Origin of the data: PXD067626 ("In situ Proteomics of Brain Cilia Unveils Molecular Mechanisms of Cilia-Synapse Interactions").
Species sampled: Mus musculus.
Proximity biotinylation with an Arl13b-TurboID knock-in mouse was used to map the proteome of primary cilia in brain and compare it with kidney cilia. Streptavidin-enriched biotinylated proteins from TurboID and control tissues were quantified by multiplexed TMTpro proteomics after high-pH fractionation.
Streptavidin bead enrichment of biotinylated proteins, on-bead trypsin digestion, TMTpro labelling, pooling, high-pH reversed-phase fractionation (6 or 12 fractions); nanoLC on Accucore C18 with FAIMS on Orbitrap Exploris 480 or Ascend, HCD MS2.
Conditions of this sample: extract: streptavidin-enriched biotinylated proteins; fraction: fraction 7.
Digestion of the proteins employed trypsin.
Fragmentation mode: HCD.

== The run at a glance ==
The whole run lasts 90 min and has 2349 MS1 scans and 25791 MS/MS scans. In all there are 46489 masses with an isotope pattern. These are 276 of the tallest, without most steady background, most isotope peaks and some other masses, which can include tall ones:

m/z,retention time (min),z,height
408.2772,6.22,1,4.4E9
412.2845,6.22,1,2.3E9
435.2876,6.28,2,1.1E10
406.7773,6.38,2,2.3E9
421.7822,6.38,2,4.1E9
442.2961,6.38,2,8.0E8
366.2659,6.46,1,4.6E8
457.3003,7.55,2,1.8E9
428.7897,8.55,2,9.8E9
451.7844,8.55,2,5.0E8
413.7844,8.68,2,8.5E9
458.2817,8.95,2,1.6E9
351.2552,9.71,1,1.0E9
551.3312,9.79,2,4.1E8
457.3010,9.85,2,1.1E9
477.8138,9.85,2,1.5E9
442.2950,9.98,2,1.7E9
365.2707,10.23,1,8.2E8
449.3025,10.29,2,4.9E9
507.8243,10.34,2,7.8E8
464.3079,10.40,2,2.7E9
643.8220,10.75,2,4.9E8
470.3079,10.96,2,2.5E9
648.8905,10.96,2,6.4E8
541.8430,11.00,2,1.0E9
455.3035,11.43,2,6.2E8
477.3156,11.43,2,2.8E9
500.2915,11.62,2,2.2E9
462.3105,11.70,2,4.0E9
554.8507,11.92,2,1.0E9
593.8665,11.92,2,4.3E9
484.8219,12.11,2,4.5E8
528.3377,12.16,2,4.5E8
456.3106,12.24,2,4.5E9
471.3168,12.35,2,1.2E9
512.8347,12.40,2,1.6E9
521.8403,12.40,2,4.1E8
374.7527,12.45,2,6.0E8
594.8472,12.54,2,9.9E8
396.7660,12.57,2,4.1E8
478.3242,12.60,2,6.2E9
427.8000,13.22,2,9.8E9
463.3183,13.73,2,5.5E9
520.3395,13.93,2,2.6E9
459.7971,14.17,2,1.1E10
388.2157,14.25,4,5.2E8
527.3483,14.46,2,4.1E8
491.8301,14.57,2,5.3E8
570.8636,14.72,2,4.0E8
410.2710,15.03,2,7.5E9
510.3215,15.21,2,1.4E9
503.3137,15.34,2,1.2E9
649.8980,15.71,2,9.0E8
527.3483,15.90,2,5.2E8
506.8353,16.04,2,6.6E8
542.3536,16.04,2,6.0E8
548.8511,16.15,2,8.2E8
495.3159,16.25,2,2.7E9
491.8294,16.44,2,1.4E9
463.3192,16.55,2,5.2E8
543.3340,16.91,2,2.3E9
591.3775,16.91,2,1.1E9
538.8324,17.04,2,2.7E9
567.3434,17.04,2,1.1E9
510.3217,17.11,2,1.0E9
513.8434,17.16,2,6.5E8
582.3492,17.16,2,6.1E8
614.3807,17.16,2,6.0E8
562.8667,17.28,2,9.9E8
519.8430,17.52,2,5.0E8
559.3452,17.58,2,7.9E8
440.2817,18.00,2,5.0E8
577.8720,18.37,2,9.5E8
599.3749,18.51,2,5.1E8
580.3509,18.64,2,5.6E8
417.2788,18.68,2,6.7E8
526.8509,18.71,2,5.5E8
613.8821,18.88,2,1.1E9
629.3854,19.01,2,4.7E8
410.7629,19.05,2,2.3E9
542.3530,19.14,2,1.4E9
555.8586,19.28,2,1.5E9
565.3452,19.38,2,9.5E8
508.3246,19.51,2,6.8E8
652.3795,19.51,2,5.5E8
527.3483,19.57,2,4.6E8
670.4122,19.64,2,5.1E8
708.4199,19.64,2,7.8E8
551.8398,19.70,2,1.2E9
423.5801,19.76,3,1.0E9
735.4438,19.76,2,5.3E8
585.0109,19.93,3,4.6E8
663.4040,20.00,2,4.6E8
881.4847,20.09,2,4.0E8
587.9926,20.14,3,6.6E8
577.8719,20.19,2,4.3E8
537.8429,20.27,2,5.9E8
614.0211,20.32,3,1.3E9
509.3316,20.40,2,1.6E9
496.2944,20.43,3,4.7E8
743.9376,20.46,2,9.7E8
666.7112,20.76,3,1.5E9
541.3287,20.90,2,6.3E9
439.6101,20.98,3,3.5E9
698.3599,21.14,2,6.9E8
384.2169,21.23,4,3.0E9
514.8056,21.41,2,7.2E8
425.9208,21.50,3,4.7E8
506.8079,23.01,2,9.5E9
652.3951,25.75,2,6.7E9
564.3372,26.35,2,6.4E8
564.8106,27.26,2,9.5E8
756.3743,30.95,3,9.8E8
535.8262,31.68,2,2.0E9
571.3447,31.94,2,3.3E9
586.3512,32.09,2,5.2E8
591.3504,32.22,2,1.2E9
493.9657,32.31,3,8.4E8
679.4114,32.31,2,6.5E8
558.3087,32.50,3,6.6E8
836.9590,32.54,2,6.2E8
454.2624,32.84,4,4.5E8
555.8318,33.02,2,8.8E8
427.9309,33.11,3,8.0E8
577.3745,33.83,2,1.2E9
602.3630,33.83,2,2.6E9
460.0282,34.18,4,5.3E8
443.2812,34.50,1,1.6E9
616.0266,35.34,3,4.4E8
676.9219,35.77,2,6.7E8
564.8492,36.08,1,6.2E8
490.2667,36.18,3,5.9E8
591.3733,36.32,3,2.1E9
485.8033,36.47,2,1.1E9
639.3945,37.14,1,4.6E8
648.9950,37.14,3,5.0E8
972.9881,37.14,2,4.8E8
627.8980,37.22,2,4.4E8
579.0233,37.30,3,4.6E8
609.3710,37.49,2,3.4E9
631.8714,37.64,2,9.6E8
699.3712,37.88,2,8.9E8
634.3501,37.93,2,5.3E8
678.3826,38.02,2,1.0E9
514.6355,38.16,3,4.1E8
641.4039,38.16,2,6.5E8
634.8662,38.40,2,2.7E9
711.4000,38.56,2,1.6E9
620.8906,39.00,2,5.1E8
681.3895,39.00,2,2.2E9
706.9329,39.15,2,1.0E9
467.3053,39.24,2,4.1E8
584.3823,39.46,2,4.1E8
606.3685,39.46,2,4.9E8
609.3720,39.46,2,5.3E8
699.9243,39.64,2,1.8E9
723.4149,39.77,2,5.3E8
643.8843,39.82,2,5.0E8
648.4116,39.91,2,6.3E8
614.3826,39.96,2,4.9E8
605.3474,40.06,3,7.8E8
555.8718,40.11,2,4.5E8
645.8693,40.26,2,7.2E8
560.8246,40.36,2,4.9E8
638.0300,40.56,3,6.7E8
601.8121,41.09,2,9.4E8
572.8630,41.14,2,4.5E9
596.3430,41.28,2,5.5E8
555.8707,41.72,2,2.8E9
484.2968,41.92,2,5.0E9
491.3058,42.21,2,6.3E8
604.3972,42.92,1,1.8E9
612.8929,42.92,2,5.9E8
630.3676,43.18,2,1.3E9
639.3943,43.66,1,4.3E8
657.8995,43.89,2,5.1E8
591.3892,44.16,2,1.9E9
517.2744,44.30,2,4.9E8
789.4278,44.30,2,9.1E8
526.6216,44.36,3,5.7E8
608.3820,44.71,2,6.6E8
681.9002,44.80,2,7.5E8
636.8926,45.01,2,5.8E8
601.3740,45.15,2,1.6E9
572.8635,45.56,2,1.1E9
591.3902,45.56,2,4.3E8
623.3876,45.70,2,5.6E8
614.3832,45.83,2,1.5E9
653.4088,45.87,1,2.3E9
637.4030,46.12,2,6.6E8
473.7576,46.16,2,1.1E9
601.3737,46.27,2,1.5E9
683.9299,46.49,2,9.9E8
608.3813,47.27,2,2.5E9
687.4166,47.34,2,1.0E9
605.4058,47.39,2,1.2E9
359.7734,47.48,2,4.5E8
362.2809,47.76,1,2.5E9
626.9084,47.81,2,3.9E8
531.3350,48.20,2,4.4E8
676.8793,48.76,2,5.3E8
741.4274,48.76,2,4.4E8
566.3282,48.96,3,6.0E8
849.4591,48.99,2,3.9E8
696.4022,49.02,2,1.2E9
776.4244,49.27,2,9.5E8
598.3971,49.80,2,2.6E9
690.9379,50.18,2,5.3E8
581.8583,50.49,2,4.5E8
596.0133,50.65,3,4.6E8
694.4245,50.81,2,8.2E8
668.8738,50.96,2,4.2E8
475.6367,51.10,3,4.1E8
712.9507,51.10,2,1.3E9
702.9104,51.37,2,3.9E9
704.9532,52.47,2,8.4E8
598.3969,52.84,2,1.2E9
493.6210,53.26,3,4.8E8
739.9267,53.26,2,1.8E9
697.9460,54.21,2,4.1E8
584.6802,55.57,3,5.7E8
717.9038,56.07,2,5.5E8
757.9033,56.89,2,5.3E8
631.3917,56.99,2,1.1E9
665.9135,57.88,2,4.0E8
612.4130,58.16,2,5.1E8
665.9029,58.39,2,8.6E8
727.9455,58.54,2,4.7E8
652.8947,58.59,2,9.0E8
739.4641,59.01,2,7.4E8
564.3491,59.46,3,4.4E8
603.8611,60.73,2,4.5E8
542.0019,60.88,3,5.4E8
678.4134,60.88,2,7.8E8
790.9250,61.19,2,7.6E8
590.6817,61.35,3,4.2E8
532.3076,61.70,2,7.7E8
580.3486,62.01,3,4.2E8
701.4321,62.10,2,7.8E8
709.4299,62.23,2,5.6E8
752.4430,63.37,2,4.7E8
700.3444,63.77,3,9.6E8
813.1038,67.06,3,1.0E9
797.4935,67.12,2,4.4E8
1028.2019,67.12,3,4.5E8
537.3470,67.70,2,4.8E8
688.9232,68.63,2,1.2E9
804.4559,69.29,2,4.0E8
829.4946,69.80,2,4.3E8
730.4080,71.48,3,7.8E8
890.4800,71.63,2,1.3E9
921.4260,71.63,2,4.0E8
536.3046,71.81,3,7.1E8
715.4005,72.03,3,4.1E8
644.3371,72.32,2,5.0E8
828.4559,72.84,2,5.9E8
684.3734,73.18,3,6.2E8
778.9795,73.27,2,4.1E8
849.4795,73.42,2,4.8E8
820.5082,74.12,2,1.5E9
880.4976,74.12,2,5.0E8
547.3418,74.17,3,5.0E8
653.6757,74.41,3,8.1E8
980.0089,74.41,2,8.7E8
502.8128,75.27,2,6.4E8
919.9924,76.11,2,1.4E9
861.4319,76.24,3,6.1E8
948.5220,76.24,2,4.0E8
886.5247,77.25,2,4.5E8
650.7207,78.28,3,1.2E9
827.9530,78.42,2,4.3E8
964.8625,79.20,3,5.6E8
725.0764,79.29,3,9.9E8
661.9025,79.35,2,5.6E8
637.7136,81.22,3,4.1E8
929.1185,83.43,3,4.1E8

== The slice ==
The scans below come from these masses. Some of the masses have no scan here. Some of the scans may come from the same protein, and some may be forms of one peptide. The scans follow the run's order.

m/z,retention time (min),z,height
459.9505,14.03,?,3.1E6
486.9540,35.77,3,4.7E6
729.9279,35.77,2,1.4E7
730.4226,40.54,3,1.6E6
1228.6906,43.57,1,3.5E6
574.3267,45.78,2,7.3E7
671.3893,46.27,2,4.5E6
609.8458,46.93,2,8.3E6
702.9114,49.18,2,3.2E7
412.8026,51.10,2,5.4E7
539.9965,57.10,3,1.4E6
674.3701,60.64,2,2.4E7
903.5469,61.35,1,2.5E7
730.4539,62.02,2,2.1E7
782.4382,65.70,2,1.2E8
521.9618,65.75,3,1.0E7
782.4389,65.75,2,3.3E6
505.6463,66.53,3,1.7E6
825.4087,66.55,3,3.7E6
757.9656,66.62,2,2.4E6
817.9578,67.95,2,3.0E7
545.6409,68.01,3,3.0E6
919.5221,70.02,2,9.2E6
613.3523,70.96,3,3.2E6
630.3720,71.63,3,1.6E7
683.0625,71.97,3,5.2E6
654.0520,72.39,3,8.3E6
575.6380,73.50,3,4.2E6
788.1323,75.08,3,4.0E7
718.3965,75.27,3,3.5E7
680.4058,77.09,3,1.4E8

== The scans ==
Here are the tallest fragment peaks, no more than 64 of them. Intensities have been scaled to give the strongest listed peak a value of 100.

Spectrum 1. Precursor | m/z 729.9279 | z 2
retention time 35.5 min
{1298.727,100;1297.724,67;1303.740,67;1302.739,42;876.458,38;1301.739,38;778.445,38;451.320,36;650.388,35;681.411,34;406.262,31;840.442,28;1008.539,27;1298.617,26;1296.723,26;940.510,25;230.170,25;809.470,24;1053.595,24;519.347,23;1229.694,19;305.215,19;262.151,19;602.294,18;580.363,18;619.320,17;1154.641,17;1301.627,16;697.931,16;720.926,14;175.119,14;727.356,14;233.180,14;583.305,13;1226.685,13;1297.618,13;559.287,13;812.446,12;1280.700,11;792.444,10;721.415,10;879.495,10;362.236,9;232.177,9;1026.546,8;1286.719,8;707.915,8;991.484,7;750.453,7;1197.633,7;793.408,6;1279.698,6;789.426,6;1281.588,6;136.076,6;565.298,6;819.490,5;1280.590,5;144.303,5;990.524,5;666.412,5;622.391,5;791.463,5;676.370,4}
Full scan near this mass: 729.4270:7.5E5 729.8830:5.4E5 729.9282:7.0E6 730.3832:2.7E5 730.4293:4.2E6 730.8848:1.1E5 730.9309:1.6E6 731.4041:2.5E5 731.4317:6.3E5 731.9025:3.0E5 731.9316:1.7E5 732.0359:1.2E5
Peaks accounted for:
  451.320 y1
  580.363 y2
  681.411 y3
  809.470 y4
  940.510 y5
  1053.595 y6
  406.262 b1
  519.347 b2
  650.388 b3
  778.445 b4
  879.495 b5
  1008.539 b6
  791.463 y4-H2O
  792.444 y4-NH3
  990.524 b6-H2O
  622.391 a3
  750.453 a4
  720.926 parent-H2O++
  721.415 parent-NH3++
  305.215 intact tag
Sequence: (tmtpro)-TLMQTEK(tmtpro) - confident
From: Mitofusin-2 (Mfn2, Q80U63)

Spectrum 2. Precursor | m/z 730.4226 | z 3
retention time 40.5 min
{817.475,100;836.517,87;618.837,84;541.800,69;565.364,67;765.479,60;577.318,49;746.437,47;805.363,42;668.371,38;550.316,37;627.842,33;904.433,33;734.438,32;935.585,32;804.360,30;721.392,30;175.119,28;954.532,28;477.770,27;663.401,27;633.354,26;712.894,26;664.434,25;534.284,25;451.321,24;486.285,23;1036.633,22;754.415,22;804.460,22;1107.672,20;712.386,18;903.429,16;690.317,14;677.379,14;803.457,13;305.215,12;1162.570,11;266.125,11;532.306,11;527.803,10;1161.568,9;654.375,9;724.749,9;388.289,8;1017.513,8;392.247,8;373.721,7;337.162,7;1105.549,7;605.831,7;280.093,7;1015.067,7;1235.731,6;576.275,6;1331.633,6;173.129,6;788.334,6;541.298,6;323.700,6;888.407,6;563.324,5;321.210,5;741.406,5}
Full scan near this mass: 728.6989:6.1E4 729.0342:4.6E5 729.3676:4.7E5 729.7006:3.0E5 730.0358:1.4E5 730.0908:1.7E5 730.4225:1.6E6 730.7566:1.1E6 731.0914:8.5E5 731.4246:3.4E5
Peaks accounted for:
  451.321 y1
  565.364 y2
  664.434 y3
  765.479 y4
  836.517 y5
  935.585 y6
  1036.633 y7
  1107.672 y8
  1235.731 y9
  534.284 b2
  633.354 b3
  746.437 b4
  817.475 b5
  954.532 b6
  477.770 b6++
  541.800 b7++
  577.318 b8++
  627.842 b9++
  677.379 b10++
  712.894 b11++
  618.837 b9-H2O++
  668.371 b10-H2O++
  754.415 b12-H2O++
  724.749 parent-NH3+++
  266.125 int. HQ
  337.162 int. AHQ
  305.215 intact tag
Sequence: (tmtpro)-NDVLAHQATVATVNK(tmtpro) - confident
From: Microtubule-actin cross-linking factor 1, isoforms 1/2/3/4 (Macf1, Q9QXZ0)

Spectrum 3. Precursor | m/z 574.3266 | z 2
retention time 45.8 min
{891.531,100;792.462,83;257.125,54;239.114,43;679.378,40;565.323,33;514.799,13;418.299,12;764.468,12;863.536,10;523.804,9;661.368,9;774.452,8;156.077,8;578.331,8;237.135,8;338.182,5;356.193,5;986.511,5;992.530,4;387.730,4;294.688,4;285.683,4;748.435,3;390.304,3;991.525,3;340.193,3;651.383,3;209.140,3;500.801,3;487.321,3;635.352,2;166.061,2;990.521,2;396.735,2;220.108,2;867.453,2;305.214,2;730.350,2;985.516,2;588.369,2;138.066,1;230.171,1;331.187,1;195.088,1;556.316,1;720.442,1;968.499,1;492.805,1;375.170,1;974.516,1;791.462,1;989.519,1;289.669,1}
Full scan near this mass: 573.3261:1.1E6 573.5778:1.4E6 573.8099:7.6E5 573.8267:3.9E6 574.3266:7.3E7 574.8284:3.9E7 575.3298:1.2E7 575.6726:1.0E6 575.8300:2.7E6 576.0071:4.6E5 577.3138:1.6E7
Peaks accounted for:
  257.125 y2
  356.193 y3
  730.350 y6
  418.299 b1
  578.331 b2
  679.378 b3
  792.462 b4
  891.531 b5
  514.799 b6++
  239.114 y2-H2O
  338.182 y3-H2O
  661.368 b3-H2O
  774.452 b4-H2O
  390.304 a1
  651.383 a3
  764.468 a4
  863.536 a5
  565.323 parent-H2O++
  209.140 int. VH-CO
  237.135 int. VH
  375.170 int. C(cam)TL
  305.214 intact tag
Sequence: (tmtpro)-IC(cam)TLVHT - confident
From: Tenascin-R (Tnr, Q8BYI9)

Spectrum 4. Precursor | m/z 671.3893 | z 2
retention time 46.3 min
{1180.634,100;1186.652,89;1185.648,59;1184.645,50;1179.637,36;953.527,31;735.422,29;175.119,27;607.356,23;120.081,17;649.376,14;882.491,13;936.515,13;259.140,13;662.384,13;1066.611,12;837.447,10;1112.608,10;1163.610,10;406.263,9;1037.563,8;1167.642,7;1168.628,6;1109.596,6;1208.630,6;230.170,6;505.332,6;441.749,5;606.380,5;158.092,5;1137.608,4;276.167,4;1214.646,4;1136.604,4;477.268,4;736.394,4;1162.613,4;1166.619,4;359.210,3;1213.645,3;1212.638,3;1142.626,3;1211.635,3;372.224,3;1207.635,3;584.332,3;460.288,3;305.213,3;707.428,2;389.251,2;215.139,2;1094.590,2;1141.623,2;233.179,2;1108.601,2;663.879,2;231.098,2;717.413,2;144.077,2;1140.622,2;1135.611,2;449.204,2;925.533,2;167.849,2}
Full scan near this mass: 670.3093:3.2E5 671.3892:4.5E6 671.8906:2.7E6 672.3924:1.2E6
Peaks accounted for:
  175.119 y1
  276.167 y2
  389.251 y3
  460.288 y4
  607.356 y5
  736.394 y6
  837.447 y7
  936.515 y8
  406.263 b1
  505.332 b2
  606.380 b3
  735.422 b4
  882.491 b5
  953.527 b6
  1066.611 b7
  158.092 y1-NH3
  259.140 y2-NH3
  372.224 y3-NH3
  717.413 b4-H2O
  707.428 a4
  925.533 a6
  662.384 parent-H2O++
  449.204 int. TEFA
  120.081 immonium F
  305.213 intact tag
Sequence: (tmtpro)-TVTEFAITR - confident
From: Tenascin-R (Tnr, Q8BYI9)

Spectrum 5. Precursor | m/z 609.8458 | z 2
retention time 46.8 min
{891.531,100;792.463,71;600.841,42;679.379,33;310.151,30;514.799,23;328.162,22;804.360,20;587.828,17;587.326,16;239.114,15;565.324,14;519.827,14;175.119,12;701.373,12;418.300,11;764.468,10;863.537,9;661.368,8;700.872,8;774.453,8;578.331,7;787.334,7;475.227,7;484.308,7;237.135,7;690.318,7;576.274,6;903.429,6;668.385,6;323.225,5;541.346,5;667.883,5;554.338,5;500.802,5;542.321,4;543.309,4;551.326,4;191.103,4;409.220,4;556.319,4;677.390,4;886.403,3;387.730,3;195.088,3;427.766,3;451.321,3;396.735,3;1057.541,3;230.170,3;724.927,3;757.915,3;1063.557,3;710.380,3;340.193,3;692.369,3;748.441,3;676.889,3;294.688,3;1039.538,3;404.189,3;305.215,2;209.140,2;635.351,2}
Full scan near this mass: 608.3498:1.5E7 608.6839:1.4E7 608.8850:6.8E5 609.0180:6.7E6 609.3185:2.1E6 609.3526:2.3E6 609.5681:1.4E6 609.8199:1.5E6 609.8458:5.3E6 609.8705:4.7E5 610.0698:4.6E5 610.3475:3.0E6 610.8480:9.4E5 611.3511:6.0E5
Compared with scan 3, this peptide measures about 71.04 Da heavier. Recurring here: scan 3's b1, b2, b3, b4, b5 and b6++. Shifted by that mass: that scan's y2 to 328.162 (y3 here).
Peaks accounted for:
  191.103 y2
  328.162 y3
  418.300 b1
  578.331 b2
  679.379 b3
  792.463 b4
  891.531 b5
  514.799 b6++
  565.324 b7++
  310.151 y3-H2O
  409.220 y4-H2O
  661.368 b3-H2O
  774.453 b4-H2O
  556.319 b7-H2O++
  764.468 a4
  863.537 a5
  600.841 parent-H2O++
  209.140 int. VH-CO
  237.135 int. VH
  239.114 int. HT
  305.215 intact tag
Sequence: (tmtpro)-IC(cam)TLVHTA - confident
From: Tenascin-R (Tnr, Q8BYI9)

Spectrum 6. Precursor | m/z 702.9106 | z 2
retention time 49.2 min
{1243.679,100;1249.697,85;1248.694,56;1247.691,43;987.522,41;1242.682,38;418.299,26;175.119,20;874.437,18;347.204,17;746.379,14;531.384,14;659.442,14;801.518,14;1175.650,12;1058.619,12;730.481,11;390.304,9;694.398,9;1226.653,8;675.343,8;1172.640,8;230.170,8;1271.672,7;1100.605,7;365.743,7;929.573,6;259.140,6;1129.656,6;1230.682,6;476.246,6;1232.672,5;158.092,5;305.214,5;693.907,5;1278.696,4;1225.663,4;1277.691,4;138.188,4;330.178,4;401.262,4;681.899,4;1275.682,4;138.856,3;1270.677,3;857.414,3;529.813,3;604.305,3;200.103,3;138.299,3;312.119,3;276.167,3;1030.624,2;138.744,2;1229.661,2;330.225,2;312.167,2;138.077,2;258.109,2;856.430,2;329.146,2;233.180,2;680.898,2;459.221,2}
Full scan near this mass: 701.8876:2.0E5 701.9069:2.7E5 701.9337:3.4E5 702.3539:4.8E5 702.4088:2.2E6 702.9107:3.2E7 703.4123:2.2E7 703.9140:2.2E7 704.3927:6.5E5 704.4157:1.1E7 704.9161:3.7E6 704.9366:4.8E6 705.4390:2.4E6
Peaks accounted for:
  175.119 y1
  276.167 y2
  347.204 y3
  476.246 y4
  604.305 y5
  675.343 y6
  746.379 y7
  874.437 y8
  987.522 y9
  418.299 b1
  531.384 b2
  659.442 b3
  730.481 b4
  801.518 b5
  929.573 b6
  1058.619 b7
  1129.656 b8
  158.092 y1-NH3
  259.140 y2-NH3
  330.178 y3-NH3
  459.221 y4-NH3
  856.430 y8-H2O
  857.414 y8-NH3
  390.304 a1
  1030.624 a7
  693.907 parent-H2O++
  694.398 parent-NH3++
  329.146 int. AQE
  305.214 intact tag
Sequence: (tmtpro)-LLQAAQEATR - confident
From: Tenascin-R (Tnr, Q8BYI9)

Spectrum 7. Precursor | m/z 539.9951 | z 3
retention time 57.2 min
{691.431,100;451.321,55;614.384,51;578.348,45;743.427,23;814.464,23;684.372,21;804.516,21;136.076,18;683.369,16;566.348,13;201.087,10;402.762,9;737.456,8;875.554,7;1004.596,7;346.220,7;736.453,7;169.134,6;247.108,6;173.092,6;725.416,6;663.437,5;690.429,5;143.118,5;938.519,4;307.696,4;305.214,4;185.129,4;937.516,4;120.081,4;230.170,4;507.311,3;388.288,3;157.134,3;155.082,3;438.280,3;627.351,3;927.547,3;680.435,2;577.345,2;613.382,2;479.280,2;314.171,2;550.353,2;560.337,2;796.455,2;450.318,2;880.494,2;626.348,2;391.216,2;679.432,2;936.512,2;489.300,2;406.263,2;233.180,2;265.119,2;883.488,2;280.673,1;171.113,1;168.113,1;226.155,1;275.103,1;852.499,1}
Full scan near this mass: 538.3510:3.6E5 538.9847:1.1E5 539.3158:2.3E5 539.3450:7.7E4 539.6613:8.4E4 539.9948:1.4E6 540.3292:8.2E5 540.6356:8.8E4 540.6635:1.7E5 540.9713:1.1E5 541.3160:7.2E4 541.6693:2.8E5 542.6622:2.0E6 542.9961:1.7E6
Peaks accounted for:
  451.321 y1
  614.384 y2
  307.696 y2++
  743.427 y3
  814.464 y4
  927.547 y5
  406.263 b1
  507.311 b2
  578.348 b3
  691.431 b4
  804.516 b5
  875.554 b6
  1004.596 b7
  725.416 y3-H2O
  796.455 y4-H2O
  489.300 b2-H2O
  560.337 b3-H2O
  550.353 a3
  663.437 a4
  155.082 int. TA-H2O
  157.134 int. AI-CO
  173.092 int. TA
  185.129 int. AI
  201.087 int. AE
  314.171 int. IAE
  136.076 immonium Y
  305.214 intact tag
Sequence: (tmtpro)-TTAIIAEYK(tmtpro) - confident
From: Isoform 3 of Rab GTPase-activating protein 1-like (Rabgap1l, A6H6A9-3) (or a close relative)

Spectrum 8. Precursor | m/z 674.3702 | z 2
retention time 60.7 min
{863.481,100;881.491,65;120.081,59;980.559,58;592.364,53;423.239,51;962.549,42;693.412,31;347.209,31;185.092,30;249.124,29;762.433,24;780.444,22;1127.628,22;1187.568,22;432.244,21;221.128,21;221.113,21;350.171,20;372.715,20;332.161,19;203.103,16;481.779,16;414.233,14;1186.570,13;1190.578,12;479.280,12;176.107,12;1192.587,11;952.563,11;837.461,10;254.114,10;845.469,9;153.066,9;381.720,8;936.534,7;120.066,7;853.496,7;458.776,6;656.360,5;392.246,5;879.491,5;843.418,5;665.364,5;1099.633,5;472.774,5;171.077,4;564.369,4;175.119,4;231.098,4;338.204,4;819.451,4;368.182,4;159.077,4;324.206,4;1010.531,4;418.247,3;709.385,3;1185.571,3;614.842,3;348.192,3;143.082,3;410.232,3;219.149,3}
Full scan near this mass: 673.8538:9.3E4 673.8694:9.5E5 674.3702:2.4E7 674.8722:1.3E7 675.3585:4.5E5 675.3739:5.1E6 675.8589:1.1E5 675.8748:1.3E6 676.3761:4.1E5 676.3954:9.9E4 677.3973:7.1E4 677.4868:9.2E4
Peaks accounted for:
  120.066 y1
  221.113 y2
  368.182 y3
  392.246 b1
  479.280 b2
  592.364 b3
  693.412 b4
  780.444 b5
  881.491 b6
  980.559 b7
  1127.628 b8
  203.103 y2-H2O
  350.171 y3-H2O
  762.433 b5-H2O
  863.481 b6-H2O
  962.549 b7-H2O
  564.369 a3
  853.496 a6
  952.563 a7
  1099.633 a8
  665.364 parent-H2O++
  221.128 int. FT-CO
  249.124 int. FT
  348.192 int. TVF
  120.081 immonium F
Sequence: (tmtpro)-SSLTSTVFTT - confident
From: Tenascin-R (Tnr, Q8BYI9)

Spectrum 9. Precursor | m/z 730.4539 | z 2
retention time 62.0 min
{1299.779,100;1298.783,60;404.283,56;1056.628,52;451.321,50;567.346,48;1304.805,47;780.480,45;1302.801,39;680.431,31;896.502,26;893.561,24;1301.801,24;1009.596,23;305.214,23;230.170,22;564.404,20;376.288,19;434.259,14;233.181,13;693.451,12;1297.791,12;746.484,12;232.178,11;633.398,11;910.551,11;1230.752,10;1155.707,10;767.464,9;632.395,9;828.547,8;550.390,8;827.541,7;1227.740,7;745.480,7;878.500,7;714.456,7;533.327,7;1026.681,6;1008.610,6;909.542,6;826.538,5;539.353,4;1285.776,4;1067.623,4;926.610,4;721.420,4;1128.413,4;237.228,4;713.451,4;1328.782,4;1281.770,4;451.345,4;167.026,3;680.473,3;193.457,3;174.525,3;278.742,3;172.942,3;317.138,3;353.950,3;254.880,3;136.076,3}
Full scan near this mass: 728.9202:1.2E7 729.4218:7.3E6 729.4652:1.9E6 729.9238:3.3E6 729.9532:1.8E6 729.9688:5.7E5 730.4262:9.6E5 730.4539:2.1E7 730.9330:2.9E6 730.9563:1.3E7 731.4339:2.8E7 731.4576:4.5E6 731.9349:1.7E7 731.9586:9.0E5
Peaks accounted for:
  451.321 y1
  564.404 y2
  693.451 y3
  780.480 y4
  893.561 y5
  1056.628 y6
  404.283 b1
  567.346 b2
  680.431 b3
  767.464 b4
  896.502 b5
  1009.596 b6
  878.500 b5-H2O
  376.288 a1
  539.353 a2
  136.076 immonium Y
  305.214 intact tag
Sequence: (tmtpro)-VYISELK(tmtpro) - confident
From: Microtubule-actin cross-linking factor 1, isoforms 1/2/3/4 (Macf1, Q9QXZ0)

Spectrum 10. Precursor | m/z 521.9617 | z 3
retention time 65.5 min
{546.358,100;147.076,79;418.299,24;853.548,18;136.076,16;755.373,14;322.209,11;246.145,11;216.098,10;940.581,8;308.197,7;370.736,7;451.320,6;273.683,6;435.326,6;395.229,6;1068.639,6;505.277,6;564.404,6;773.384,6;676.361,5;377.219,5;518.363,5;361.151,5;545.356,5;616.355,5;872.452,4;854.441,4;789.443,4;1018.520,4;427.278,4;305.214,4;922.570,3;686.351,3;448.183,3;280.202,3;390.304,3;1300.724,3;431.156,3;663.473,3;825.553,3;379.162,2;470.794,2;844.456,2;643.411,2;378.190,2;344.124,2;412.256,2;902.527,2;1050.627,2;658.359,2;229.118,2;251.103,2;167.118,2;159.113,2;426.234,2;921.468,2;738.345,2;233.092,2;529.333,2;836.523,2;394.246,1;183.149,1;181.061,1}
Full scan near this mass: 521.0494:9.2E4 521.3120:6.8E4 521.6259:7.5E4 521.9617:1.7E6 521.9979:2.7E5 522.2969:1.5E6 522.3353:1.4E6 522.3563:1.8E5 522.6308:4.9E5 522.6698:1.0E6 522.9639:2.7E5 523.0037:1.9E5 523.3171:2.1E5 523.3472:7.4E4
Peaks accounted for:
  147.076 y1
  246.145 y2
  921.468 y8
  1018.520 y9
  418.299 b1
  546.358 b2
  643.411 b3
  853.548 b5
  940.581 b6
  1068.639 b7
  229.118 y2-NH3
  529.333 b2-NH3
  836.523 b5-NH3
  922.570 b6-H2O
  1050.627 b7-H2O
  1300.724 b9-H2O
  390.304 a1
  518.363 a2
  825.553 a5
  216.098 int. SQ
  233.092 int. YS-H2O
  251.103 int. YS
  308.197 int. PPL
  361.151 int. SQY-H2O
  379.162 int. SQY
  395.229 int. PPLS
  426.234 int. PLSQ
  686.351 int. PPLSQY
  136.076 immonium Y
  305.214 intact tag
Sequence: (tmtpro)-LQPPLSQYSVQ - confident
From: Tenascin-R (Tnr, Q8BYI9)

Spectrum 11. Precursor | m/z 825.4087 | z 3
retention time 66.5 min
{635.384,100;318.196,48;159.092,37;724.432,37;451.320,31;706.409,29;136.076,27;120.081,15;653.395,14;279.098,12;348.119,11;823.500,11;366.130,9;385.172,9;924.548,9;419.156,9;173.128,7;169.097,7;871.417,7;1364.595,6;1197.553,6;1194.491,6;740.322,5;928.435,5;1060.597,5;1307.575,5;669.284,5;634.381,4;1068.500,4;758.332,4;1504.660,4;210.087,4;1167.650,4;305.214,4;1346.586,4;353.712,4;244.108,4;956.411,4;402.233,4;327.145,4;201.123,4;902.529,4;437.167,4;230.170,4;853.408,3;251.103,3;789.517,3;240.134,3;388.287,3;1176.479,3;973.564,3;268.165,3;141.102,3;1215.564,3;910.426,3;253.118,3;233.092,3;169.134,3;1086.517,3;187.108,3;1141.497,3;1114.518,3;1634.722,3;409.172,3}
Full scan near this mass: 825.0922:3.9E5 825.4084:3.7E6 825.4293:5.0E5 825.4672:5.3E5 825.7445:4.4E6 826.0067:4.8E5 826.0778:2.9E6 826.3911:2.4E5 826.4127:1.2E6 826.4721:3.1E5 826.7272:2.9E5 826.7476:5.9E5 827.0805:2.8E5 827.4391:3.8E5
Peaks accounted for: no ion series assigned
Sequence: no peptide assigned

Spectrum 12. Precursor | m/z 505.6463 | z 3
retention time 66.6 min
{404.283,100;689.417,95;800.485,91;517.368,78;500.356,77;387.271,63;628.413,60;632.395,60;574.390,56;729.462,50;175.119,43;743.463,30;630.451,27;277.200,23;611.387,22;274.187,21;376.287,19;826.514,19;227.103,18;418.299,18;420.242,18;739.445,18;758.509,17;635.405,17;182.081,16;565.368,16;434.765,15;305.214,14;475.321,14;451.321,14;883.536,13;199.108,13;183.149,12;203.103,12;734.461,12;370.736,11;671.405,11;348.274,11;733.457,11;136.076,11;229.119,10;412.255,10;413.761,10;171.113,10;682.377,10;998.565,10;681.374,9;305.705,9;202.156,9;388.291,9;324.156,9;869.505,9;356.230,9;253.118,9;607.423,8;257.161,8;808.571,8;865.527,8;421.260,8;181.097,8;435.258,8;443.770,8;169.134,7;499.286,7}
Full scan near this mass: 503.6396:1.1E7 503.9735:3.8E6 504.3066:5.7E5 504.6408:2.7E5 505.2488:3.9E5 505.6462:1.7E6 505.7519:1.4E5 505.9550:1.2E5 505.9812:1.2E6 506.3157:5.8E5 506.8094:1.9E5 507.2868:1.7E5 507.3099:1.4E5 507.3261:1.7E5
Peaks accounted for:
  175.119 y1
  274.187 y2
  387.271 y3
  500.356 y4
  628.413 y5
  729.462 y6
  826.514 y7
  413.761 y7++
  883.536 y8
  998.565 y9
  404.283 b1
  517.368 b2
  632.395 b3
  689.417 b4
  257.161 y2-NH3
  611.387 y5-NH3
  356.230 y6-H2O++
  865.527 y8-H2O
  671.405 b4-H2O
  869.505 b6-H2O
  376.287 a1
  171.113 int. PT-CO
  181.097 int. PT-H2O
  199.108 int. PT
  229.119 int. ID
  305.214 intact tag
Sequence: (tmtpro)-VIDGPTQILVR - confident
From: Tenascin-R (Tnr, Q8BYI9)

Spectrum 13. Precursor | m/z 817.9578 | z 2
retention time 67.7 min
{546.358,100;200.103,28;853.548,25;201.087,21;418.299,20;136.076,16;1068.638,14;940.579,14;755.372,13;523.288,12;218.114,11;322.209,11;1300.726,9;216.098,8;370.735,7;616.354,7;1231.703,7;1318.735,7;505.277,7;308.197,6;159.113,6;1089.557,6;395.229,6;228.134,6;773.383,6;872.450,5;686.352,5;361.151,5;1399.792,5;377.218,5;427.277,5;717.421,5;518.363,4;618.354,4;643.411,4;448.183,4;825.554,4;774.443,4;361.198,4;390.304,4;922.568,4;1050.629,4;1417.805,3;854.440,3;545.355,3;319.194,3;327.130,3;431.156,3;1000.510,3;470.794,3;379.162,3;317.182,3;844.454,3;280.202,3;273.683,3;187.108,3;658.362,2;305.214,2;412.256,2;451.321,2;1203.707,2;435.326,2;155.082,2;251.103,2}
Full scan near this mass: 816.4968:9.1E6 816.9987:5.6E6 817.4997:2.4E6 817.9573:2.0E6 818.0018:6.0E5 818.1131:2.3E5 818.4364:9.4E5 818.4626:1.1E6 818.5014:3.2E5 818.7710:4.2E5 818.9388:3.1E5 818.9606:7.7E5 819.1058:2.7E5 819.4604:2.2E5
Against scan 10, this peptide measures about 71.04 Da heavier. The peaks in common include that scan's b1, b2, b3, b5, b6 and b7. Moved by the same mass: scan 10's y1 to 218.114 (y2 here), y2 to 317.182 (y3 here), y9 to 1089.557 (y10 here).
Peaks accounted for:
  218.114 y2
  317.182 y3
  1089.557 y10
  418.299 b1
  546.358 b2
  643.411 b3
  853.548 b5
  940.579 b6
  1068.638 b7
  1231.703 b8
  1318.735 b9
  1417.805 b10
  200.103 y2-H2O
  201.087 y2-NH3
  922.568 b6-H2O
  1050.629 b7-H2O
  1300.726 b9-H2O
  1399.792 b10-H2O
  390.304 a1
  518.363 a2
  825.554 a5
  1203.707 a8
  159.113 int. SV-CO
  187.108 int. SV
  216.098 int. SQ
  228.134 int. VQ
  251.103 int. YS
  308.197 int. PPL
  361.151 int. SQY-H2O
  379.162 int. SQY
  395.229 int. PPLS
  523.288 int. PPLSQ
  686.352 int. PPLSQY
  136.076 immonium Y
  305.214 intact tag
Sequence: (tmtpro)-LQPPLSQYSVQA - confident
From: Tenascin-R (Tnr, Q8BYI9)

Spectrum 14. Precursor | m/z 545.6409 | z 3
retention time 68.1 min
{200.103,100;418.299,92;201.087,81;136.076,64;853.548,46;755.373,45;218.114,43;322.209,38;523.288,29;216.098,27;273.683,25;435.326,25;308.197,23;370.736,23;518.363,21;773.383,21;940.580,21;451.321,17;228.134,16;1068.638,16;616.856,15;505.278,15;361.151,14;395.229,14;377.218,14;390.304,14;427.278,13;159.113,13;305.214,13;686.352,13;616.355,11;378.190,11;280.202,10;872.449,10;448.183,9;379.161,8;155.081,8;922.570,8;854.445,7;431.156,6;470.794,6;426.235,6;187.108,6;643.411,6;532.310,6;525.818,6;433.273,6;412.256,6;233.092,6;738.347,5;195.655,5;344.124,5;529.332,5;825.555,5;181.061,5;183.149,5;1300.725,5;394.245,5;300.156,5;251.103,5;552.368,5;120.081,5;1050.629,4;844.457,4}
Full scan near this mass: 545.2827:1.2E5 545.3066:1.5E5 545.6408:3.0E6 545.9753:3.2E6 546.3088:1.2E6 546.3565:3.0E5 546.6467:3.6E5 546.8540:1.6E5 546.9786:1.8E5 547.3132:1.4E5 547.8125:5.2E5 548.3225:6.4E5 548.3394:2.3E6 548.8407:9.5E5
Same neutral mass as scan 13, at another charge and at about the same time. Shared peaks include that scan's b1, b3, b5, b6, b7 and y2.
Peaks accounted for:
  218.114 y2
  418.299 b1
  643.411 b3
  853.548 b5
  940.580 b6
  1068.638 b7
  200.103 y2-H2O
  201.087 y2-NH3
  300.156 y3-NH3
  529.332 b2-NH3
  922.570 b6-H2O
  1050.629 b7-H2O
  1300.725 b9-H2O
  390.304 a1
  518.363 a2
  825.555 a5
  308.197 int. PPL
  361.151 int. SQY-H2O
  379.161 int. SQY
  395.229 int. PPLS
  426.235 int. PLSQ
  523.288 int. PPLSQ
  686.352 int. PPLSQY
  136.076 immonium Y
  305.214 intact tag
Sequence: (tmtpro)-LQPPLSQYSVQA - confident
From: Tenascin-R (Tnr, Q8BYI9)

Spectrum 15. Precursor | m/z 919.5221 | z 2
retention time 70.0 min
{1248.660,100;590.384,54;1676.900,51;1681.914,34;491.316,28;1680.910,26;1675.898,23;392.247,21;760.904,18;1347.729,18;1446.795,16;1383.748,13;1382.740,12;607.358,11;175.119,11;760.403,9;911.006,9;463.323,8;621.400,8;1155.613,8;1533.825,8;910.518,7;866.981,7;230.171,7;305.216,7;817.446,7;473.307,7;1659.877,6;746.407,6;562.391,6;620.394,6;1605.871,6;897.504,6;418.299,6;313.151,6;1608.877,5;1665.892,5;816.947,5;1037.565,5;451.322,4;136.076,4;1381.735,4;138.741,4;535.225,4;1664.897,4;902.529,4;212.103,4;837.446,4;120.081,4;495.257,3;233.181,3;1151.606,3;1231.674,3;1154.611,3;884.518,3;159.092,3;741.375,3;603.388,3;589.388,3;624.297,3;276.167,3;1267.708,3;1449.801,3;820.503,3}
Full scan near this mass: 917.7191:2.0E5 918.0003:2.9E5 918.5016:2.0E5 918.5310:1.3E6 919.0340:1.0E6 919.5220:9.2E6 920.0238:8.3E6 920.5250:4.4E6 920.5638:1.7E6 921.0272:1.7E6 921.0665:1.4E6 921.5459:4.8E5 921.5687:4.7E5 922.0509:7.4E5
Compared with scan 4, the neutral mass is about 496.27 Da heavier. The peaks in common include scan 4's y1, y2, y5 and y7. Shifted by that mass: that scan's b1 to 902.529 (b6 here), b6 to 1449.801 (b11 here).
Peaks accounted for:
  175.119 y1
  276.167 y2
  607.358 y5
  837.446 y7
  1037.565 y9
  1151.606 y10
  1248.660 y11
  1347.729 y12
  1446.795 y13
  392.247 b1
  491.316 b2
  590.384 b3
  902.529 b6
  1449.801 b11
  473.307 b2-H2O
  884.518 b6-H2O
  463.323 a2
  562.391 a3
  910.518 parent-H2O++
  911.006 parent-NH3++
  212.103 int. PN
  313.151 int. PNT
  120.081 immonium F
  305.216 intact tag
Sequence: (tmtpro)-SVVPNTVTEFAITR - confident
From: Tenascin-R (Tnr, Q8BYI9)

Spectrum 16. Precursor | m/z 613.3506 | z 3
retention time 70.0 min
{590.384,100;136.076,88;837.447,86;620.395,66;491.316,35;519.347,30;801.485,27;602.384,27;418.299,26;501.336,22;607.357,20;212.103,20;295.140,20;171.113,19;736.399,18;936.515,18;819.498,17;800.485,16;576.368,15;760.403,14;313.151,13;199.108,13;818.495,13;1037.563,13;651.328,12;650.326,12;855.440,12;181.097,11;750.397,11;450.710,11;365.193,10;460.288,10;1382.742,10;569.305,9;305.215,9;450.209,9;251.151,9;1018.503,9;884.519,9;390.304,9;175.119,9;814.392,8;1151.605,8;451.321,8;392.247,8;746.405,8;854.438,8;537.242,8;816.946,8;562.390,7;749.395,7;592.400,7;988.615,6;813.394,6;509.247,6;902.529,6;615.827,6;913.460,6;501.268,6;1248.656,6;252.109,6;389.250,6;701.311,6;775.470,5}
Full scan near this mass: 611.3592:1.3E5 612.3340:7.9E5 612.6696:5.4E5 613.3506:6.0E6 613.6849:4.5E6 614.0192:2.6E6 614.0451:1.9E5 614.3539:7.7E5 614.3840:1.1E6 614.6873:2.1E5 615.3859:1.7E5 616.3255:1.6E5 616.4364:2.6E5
The same neutral mass as scan 15, at another charge and at about the same time. The peaks in common include that scan's b3, b6, y1, y5, y7, y9, y10 and y11.
Peaks accounted for:
  175.119 y1
  389.250 y3
  460.288 y4
  607.357 y5
  736.399 y6
  837.447 y7
  936.515 y8
  1037.563 y9
  1151.605 y10
  1248.656 y11
  392.247 b1
  491.316 b2
  590.384 b3
  801.485 b5
  902.529 b6
  615.827 y11-H2O++
  884.519 b6-H2O
  562.390 a3
  295.140 int. PNT-H2O
  313.151 int. PNT
  305.215 intact tag
Sequence: (tmtpro)-SVVPNTVTEFAITR - confident
From: Tenascin-R (Tnr, Q8BYI9)

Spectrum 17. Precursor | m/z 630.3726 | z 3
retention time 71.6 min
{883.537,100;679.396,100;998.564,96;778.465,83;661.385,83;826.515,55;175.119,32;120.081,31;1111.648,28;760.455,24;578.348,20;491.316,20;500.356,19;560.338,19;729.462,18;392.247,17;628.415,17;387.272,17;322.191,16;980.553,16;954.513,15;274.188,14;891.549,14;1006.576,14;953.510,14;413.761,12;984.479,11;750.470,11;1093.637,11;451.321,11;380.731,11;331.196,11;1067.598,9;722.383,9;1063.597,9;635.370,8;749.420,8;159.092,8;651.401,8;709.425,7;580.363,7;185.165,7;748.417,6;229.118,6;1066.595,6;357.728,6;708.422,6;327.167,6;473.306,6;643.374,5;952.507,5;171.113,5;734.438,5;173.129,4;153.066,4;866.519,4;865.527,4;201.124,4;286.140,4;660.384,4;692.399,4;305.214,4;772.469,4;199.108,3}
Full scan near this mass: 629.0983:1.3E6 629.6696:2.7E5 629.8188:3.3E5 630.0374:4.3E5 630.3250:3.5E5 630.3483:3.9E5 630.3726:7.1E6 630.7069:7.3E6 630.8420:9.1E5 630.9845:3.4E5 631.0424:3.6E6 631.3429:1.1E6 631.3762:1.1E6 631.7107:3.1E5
Compared with scan 12, the neutral mass is about 374.18 Da heavier. Recurring here: that scan's y3, y4, y5, y6, y7, y7++, y8 and y9. Moved by the same mass: that scan's b1 to 778.465 (b5 here), b2 to 891.549 (b6 here), b3 to 1006.576 (b7 here), b4 to 1063.597 (b8 here).
Peaks accounted for:
  175.119 y1
  274.188 y2
  387.272 y3
  500.356 y4
  628.415 y5
  729.462 y6
  826.515 y7
  413.761 y7++
  883.537 y8
  998.564 y9
  1111.648 y10
  392.247 b1
  491.316 b2
  578.348 b3
  679.396 b4
  778.465 b5
  891.549 b6
  1006.576 b7
  1063.597 b8
  865.527 y8-H2O
  866.519 y8-NH3
  980.553 y9-H2O
  1093.637 y10-H2O
  473.306 b2-H2O
  560.338 b3-H2O
  661.385 b4-H2O
  760.455 b5-H2O
  651.401 a4
  750.470 a5
  171.113 int. PT-CO
  173.129 int. TV-CO
  199.108 int. PT
  201.124 int. TV
  229.118 int. ID
  286.140 int. IDG
  327.167 int. PTQ
  305.214 intact tag
Sequence: (tmtpro)-SVSTVIDGPTQILVR - confident
From: Tenascin-R (Tnr, Q8BYI9)

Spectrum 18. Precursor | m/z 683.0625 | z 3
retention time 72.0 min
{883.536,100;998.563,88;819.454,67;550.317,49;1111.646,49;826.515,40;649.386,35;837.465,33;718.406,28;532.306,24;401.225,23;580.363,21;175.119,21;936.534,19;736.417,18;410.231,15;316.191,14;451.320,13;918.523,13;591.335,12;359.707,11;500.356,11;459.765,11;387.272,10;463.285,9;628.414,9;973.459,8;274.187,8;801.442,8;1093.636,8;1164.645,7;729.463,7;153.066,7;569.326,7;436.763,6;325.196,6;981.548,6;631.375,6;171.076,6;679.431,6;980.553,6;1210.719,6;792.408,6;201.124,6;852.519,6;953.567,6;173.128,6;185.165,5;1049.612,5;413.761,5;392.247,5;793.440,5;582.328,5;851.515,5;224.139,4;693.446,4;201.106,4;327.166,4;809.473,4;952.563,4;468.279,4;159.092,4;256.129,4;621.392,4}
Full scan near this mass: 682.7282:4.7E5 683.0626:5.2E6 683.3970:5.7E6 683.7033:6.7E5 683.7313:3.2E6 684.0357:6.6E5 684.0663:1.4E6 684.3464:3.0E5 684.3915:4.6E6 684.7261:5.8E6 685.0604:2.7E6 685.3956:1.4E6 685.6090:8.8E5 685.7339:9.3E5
Compared with scan 17, this peptide measures about 158.07 Da heavier. Recurring here: scan 17's y4, y5, y6, y7, y7++, y8, y9 and y10. Moved by the same mass: scan 17's b2 to 649.386 (b4 here), b3 to 736.417 (b5 here), b4 to 837.465 (b6 here), b5 to 936.534 (b7 here), b6 to 1049.612 (b8 here).
Peaks accounted for:
  175.119 y1
  274.187 y2
  387.272 y3
  500.356 y4
  628.414 y5
  729.463 y6
  826.515 y7
  413.761 y7++
  883.536 y8
  998.563 y9
  1111.646 y10
  1210.719 y11
  392.247 b1
  463.285 b2
  550.317 b3
  649.386 b4
  736.417 b5
  837.465 b6
  936.534 b7
  1049.612 b8
  1164.645 b9
  980.553 y9-H2O
  1093.636 y10-H2O
  532.306 b3-H2O
  631.375 b4-H2O
  718.406 b5-H2O
  819.454 b6-H2O
  918.523 b7-H2O
  621.392 a4
  809.473 a6
  173.128 int. TV-CO
  201.124 int. TV
  256.129 int. GPT
  327.166 int. PTQ
  981.548 y9-H2O 13C
Sequence: (tmtpro)-SASVSTVIDGPTQILVR - confident
From: Tenascin-R (Tnr, Q8BYI9)

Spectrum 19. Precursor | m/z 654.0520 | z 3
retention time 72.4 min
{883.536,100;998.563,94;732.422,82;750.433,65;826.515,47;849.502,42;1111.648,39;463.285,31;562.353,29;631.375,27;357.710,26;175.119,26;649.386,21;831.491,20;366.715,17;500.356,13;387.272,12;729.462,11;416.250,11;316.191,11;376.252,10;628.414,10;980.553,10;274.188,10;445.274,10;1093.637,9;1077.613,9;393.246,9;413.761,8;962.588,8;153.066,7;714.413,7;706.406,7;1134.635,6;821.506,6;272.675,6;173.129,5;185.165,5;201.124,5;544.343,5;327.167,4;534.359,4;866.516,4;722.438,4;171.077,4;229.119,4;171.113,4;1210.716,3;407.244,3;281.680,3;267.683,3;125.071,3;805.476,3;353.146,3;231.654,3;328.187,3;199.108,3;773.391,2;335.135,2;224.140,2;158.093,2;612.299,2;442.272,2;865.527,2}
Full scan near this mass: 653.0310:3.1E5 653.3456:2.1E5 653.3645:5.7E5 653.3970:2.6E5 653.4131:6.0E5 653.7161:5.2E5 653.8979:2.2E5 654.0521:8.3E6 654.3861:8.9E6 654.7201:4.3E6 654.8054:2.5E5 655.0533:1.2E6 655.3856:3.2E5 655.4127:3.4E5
Against scan 17, the neutral mass is about 71.04 Da heavier. Recurring here: that scan's y4, y5, y6, y7, y7++, y8, y9 and y10. Shifted by that mass: that scan's b1 to 463.285 (b2 here), b2 to 562.353 (b3 here), b3 to 649.386 (b4 here), b4 to 750.433 (b5 here), b5 to 849.502 (b6 here).
Peaks accounted for:
  175.119 y1
  274.188 y2
  387.272 y3
  500.356 y4
  628.414 y5
  729.462 y6
  826.515 y7
  413.761 y7++
  883.536 y8
  442.272 y8++
  998.563 y9
  1111.648 y10
  1210.716 y11
  376.252 b1
  463.285 b2
  562.353 b3
  649.386 b4
  750.433 b5
  849.502 b6
  962.588 b7
  1077.613 b8
  1134.635 b9
  158.093 y1-NH3
  865.527 y8-H2O
  866.516 y8-NH3
  980.553 y9-H2O
  1093.637 y10-H2O
  445.274 b2-H2O
  544.343 b3-H2O
  631.375 b4-H2O
  732.422 b5-H2O
  831.491 b6-H2O
  534.359 a3
  722.438 a5
  821.506 a6
  171.113 int. PT-CO
  173.129 int. TV-CO
  199.108 int. PT
  201.124 int. TV
  229.119 int. ID
  327.167 int. PTQ
  328.187 int. VID
Sequence: (tmtpro)-ASVSTVIDGPTQILVR - confident
From: Tenascin-R (Tnr, Q8BYI9)

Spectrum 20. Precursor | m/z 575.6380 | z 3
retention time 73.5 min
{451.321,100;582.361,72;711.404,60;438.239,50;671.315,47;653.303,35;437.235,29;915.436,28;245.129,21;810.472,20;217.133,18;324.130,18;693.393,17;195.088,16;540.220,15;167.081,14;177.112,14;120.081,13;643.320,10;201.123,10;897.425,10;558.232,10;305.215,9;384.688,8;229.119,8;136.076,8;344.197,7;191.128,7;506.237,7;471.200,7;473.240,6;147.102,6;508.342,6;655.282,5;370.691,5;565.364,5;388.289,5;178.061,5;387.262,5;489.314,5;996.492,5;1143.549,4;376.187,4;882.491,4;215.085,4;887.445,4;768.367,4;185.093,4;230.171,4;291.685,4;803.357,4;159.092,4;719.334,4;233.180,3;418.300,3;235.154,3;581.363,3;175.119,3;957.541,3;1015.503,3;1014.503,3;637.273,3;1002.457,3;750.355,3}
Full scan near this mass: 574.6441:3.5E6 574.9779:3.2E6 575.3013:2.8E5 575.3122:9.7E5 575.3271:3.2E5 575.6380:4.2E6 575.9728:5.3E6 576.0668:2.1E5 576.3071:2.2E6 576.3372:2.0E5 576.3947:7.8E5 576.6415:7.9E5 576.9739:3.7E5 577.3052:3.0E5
Peaks accounted for:
  451.321 y1
  582.361 y2
  291.685 y2++
  711.404 y3
  810.472 y4
  957.541 y5
  195.088 b2
  324.130 b3
  471.200 b4
  558.232 b5
  671.315 b6
  768.367 b7
  384.688 b7++
  915.436 b8
  1014.503 b9
  1143.549 b10
  693.393 y3-H2O
  540.220 b5-H2O
  653.303 b6-H2O
  750.355 b7-H2O
  897.425 b8-H2O
  996.492 b9-H2O
  643.320 a6
  887.445 a8
  201.123 int. SI
  217.133 int. PF-CO
  229.119 int. VE
  245.129 int. PF
  344.197 int. PFV
  376.187 int. FVE
  473.240 int. PFVE
  120.081 immonium F
  305.215 intact tag
  1015.503 b9 13C
Sequence: GHEFSIPFVEMK(tmtpro) - confident
From: Tenascin-R (Tnr, Q8BYI9)

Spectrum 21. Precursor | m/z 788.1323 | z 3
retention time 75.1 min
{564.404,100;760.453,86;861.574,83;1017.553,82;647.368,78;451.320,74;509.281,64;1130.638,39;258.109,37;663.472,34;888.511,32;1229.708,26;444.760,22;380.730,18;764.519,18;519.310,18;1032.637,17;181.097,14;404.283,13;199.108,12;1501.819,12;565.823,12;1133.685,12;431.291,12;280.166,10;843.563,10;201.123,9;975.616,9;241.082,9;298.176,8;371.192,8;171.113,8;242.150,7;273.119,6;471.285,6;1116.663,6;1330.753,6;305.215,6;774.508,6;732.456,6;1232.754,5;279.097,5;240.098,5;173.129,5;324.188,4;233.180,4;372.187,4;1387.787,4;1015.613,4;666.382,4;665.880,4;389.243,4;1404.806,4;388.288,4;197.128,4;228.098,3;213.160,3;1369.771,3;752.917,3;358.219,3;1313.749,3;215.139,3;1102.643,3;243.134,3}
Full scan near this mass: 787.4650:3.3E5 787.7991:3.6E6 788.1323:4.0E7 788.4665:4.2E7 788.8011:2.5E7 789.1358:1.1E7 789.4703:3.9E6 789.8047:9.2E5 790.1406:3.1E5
Peaks accounted for:
  451.320 y1
  564.404 y2
  663.472 y3
  764.519 y4
  861.574 y5
  431.291 y5++
  975.616 y6
  1032.637 y7
  1133.685 y8
  1232.754 y9
  404.283 b1
  519.310 b2
  647.368 b3
  760.453 b4
  888.511 b5
  1017.553 b6
  1130.638 b7
  1229.708 b8
  1330.753 b9
  1387.787 b10
  1501.819 b11
  843.563 y5-H2O
  1015.613 y7-NH3
  1116.663 y8-NH3
  1369.771 b10-H2O
  732.456 a4
  1102.643 a7
  171.113 int. PT-CO
  173.129 int. VT-CO
  181.097 int. PT-H2O
  199.108 int. PT
  201.123 int. VT
  213.160 int. IV
  215.139 int. EI-CO
  240.098 int. QE-H2O
  242.150 int. QI
  243.134 int. EI
  258.109 int. QE
  273.119 int. TGN
  280.166 int. PTV-H2O
  298.176 int. PTV
  371.192 int. IQE
  372.187 int. VTGN
  305.215 intact tag
Sequence: (tmtpro)-VDQIQEIVTGNPTVIK(tmtpro) - confident
From: Ras GTPase-activating-like protein IQGAP1 (Iqgap1, Q9JKF1)

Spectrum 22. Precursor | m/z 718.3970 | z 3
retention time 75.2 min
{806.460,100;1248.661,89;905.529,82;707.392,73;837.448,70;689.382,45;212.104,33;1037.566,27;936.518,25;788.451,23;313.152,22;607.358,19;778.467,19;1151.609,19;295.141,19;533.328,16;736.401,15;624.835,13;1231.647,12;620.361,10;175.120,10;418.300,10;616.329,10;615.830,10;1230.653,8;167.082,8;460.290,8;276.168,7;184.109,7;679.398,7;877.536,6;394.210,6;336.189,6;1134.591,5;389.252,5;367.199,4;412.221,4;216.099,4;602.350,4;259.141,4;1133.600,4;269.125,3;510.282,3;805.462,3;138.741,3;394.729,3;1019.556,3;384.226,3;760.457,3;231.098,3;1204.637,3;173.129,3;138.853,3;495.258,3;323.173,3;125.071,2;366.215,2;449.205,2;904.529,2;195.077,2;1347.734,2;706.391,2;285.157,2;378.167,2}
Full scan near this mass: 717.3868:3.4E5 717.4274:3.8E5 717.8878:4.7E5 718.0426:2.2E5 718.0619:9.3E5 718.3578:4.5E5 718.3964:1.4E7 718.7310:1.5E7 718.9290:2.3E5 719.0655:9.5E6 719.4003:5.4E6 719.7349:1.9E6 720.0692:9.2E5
Against scan 16, the neutral mass is about 315.14 Da heavier. Recurring here: that scan's y4, y5, y6, y7, y8, y9, y10 and y11. Shifted by that mass: that scan's b1 to 707.392 (b4 here), b2 to 806.460 (b5 here), b3 to 905.529 (b6 here).
Peaks accounted for:
  175.120 y1
  276.168 y2
  389.252 y3
  460.290 y4
  607.358 y5
  736.401 y6
  837.448 y7
  936.518 y8
  1037.566 y9
  1151.609 y10
  1248.661 y11
  624.835 y11++
  1347.734 y12
  418.300 b1
  533.328 b2
  620.361 b3
  707.392 b4
  806.460 b5
  905.529 b6
  259.141 y2-NH3
  1019.556 y9-H2O
  510.282 y9-H2O++
  1133.600 y10-H2O
  1134.591 y10-NH3
  1230.653 y11-H2O
  1231.647 y11-NH3
  615.830 y11-H2O++
  602.350 b3-H2O
  689.382 b4-H2O
  788.451 b5-H2O
  679.398 a4
  778.467 a5
  877.536 a6
  184.109 int. PN-CO
  212.104 int. PN
  216.099 int. NT
  231.098 int. TE
  295.141 int. PNT-H2O
  313.152 int. PNT
  378.167 int. TEF
  412.221 int. VPNT
  449.205 int. TEFA
  616.329 y11-H2O++ 13C
Sequence: (tmtpro)-LDSSVVPNTVTEFAITR - confident
From: Tenascin-R (Tnr, Q8BYI9)

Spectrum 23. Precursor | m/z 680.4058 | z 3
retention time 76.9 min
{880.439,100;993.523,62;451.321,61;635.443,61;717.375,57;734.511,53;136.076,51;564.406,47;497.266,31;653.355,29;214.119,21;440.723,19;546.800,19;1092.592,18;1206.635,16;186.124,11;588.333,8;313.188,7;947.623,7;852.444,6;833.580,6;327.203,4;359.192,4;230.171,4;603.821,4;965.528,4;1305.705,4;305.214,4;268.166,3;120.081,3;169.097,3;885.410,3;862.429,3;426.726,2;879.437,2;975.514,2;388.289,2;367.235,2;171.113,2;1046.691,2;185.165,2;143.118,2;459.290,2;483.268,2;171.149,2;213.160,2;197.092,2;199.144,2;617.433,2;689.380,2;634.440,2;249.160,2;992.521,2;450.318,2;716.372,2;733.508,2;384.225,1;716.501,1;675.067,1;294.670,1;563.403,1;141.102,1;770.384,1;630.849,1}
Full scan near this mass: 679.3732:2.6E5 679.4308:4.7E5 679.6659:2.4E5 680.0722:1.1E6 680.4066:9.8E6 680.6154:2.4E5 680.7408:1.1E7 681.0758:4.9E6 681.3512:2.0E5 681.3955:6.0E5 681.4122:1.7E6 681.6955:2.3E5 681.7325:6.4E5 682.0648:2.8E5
Peaks accounted for:
  451.321 y1
  564.406 y2
  635.443 y3
  734.511 y4
  833.580 y5
  947.623 y6
  1046.691 y7
  459.290 b2
  588.333 b3
  717.375 b4
  880.439 b5
  993.523 b6
  1092.592 b7
  1206.635 b8
  1305.705 b9
  617.433 y3-H2O
  716.501 y4-H2O
  862.429 b5-H2O
  975.514 b6-H2O
  689.380 a4
  852.444 a5
  965.528 a6
  143.118 int. VA-CO
  171.113 int. VA
  171.149 int. VV-CO
  185.165 int. IV-CO
  186.124 int. VN-CO
  199.144 int. VV
  213.160 int. IV
  214.119 int. VN
  313.188 int. VNV
  327.203 int. IVN
  384.225 int. NVVA
  136.076 immonium Y
  305.214 intact tag
Sequence: (tmtpro)-PGEEYIVNVVALK(tmtpro) - confident
From: Tenascin-R (Tnr, Q8BYI9)

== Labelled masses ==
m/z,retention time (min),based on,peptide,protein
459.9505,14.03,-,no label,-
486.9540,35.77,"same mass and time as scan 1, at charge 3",(tmtpro)-TLMQTEK(tmtpro),Mfn2
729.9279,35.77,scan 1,(tmtpro)-TLMQTEK(tmtpro),Mfn2
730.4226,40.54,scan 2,(tmtpro)-NDVLAHQATVATVNK(tmtpro),Macf1
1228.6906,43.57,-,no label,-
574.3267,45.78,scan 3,(tmtpro)-IC(cam)TLVHT,Tnr
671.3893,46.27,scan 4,(tmtpro)-TVTEFAITR,Tnr
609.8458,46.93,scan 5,(tmtpro)-IC(cam)TLVHTA,Tnr
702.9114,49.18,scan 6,(tmtpro)-LLQAAQEATR,Tnr
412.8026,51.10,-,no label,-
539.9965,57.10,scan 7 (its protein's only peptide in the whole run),(tmtpro)-TTAIIAEYK(tmtpro),Rabgap1l (or a close relative) (rests on one peptide)
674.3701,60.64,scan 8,(tmtpro)-SSLTSTVFTT,Tnr
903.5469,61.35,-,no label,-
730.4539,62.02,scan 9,(tmtpro)-VYISELK(tmtpro),Macf1
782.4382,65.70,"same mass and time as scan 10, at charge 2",(tmtpro)-LQPPLSQYSVQ,Tnr
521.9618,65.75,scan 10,(tmtpro)-LQPPLSQYSVQ,Tnr
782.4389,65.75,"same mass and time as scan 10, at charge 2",(tmtpro)-LQPPLSQYSVQ,Tnr
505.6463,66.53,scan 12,(tmtpro)-VIDGPTQILVR,Tnr
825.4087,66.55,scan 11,no label,-
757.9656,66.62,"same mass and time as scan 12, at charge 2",(tmtpro)-VIDGPTQILVR,Tnr
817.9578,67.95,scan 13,(tmtpro)-LQPPLSQYSVQA,Tnr
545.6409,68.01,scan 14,(tmtpro)-LQPPLSQYSVQA,Tnr
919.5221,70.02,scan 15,(tmtpro)-SVVPNTVTEFAITR,Tnr
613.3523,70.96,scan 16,(tmtpro)-SVVPNTVTEFAITR,Tnr
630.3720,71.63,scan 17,(tmtpro)-SVSTVIDGPTQILVR,Tnr
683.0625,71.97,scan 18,(tmtpro)-SASVSTVIDGPTQILVR,Tnr
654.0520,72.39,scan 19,(tmtpro)-ASVSTVIDGPTQILVR,Tnr
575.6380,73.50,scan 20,GHEFSIPFVEMK(tmtpro),Tnr
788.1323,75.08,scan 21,(tmtpro)-VDQIQEIVTGNPTVIK(tmtpro),Iqgap1
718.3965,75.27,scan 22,(tmtpro)-LDSSVVPNTVTEFAITR,Tnr
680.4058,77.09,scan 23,(tmtpro)-PGEEYIVNVVALK(tmtpro),Tnr

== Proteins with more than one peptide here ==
- Scans 2 and 9: 2 peptides of Microtubule-actin cross-linking factor 1, isoforms 1/2/3/4 (Macf1, Q9QXZ0). These scans cover residues 1048-1054 and 6227-6241 of its 7354 residues.
- Scans 3, 4, 5, 6, 8, 10, 12, 13, 14, 15, 16, 17, 18, 19, 20, 22 and 23: 15 peptides of Tenascin-R (Tnr, Q8BYI9). These scans cover residues 476-488, 497-513, 552-563, 906-922, 945-952, 1108-1127 and 1328-1339 of its 1358 residues.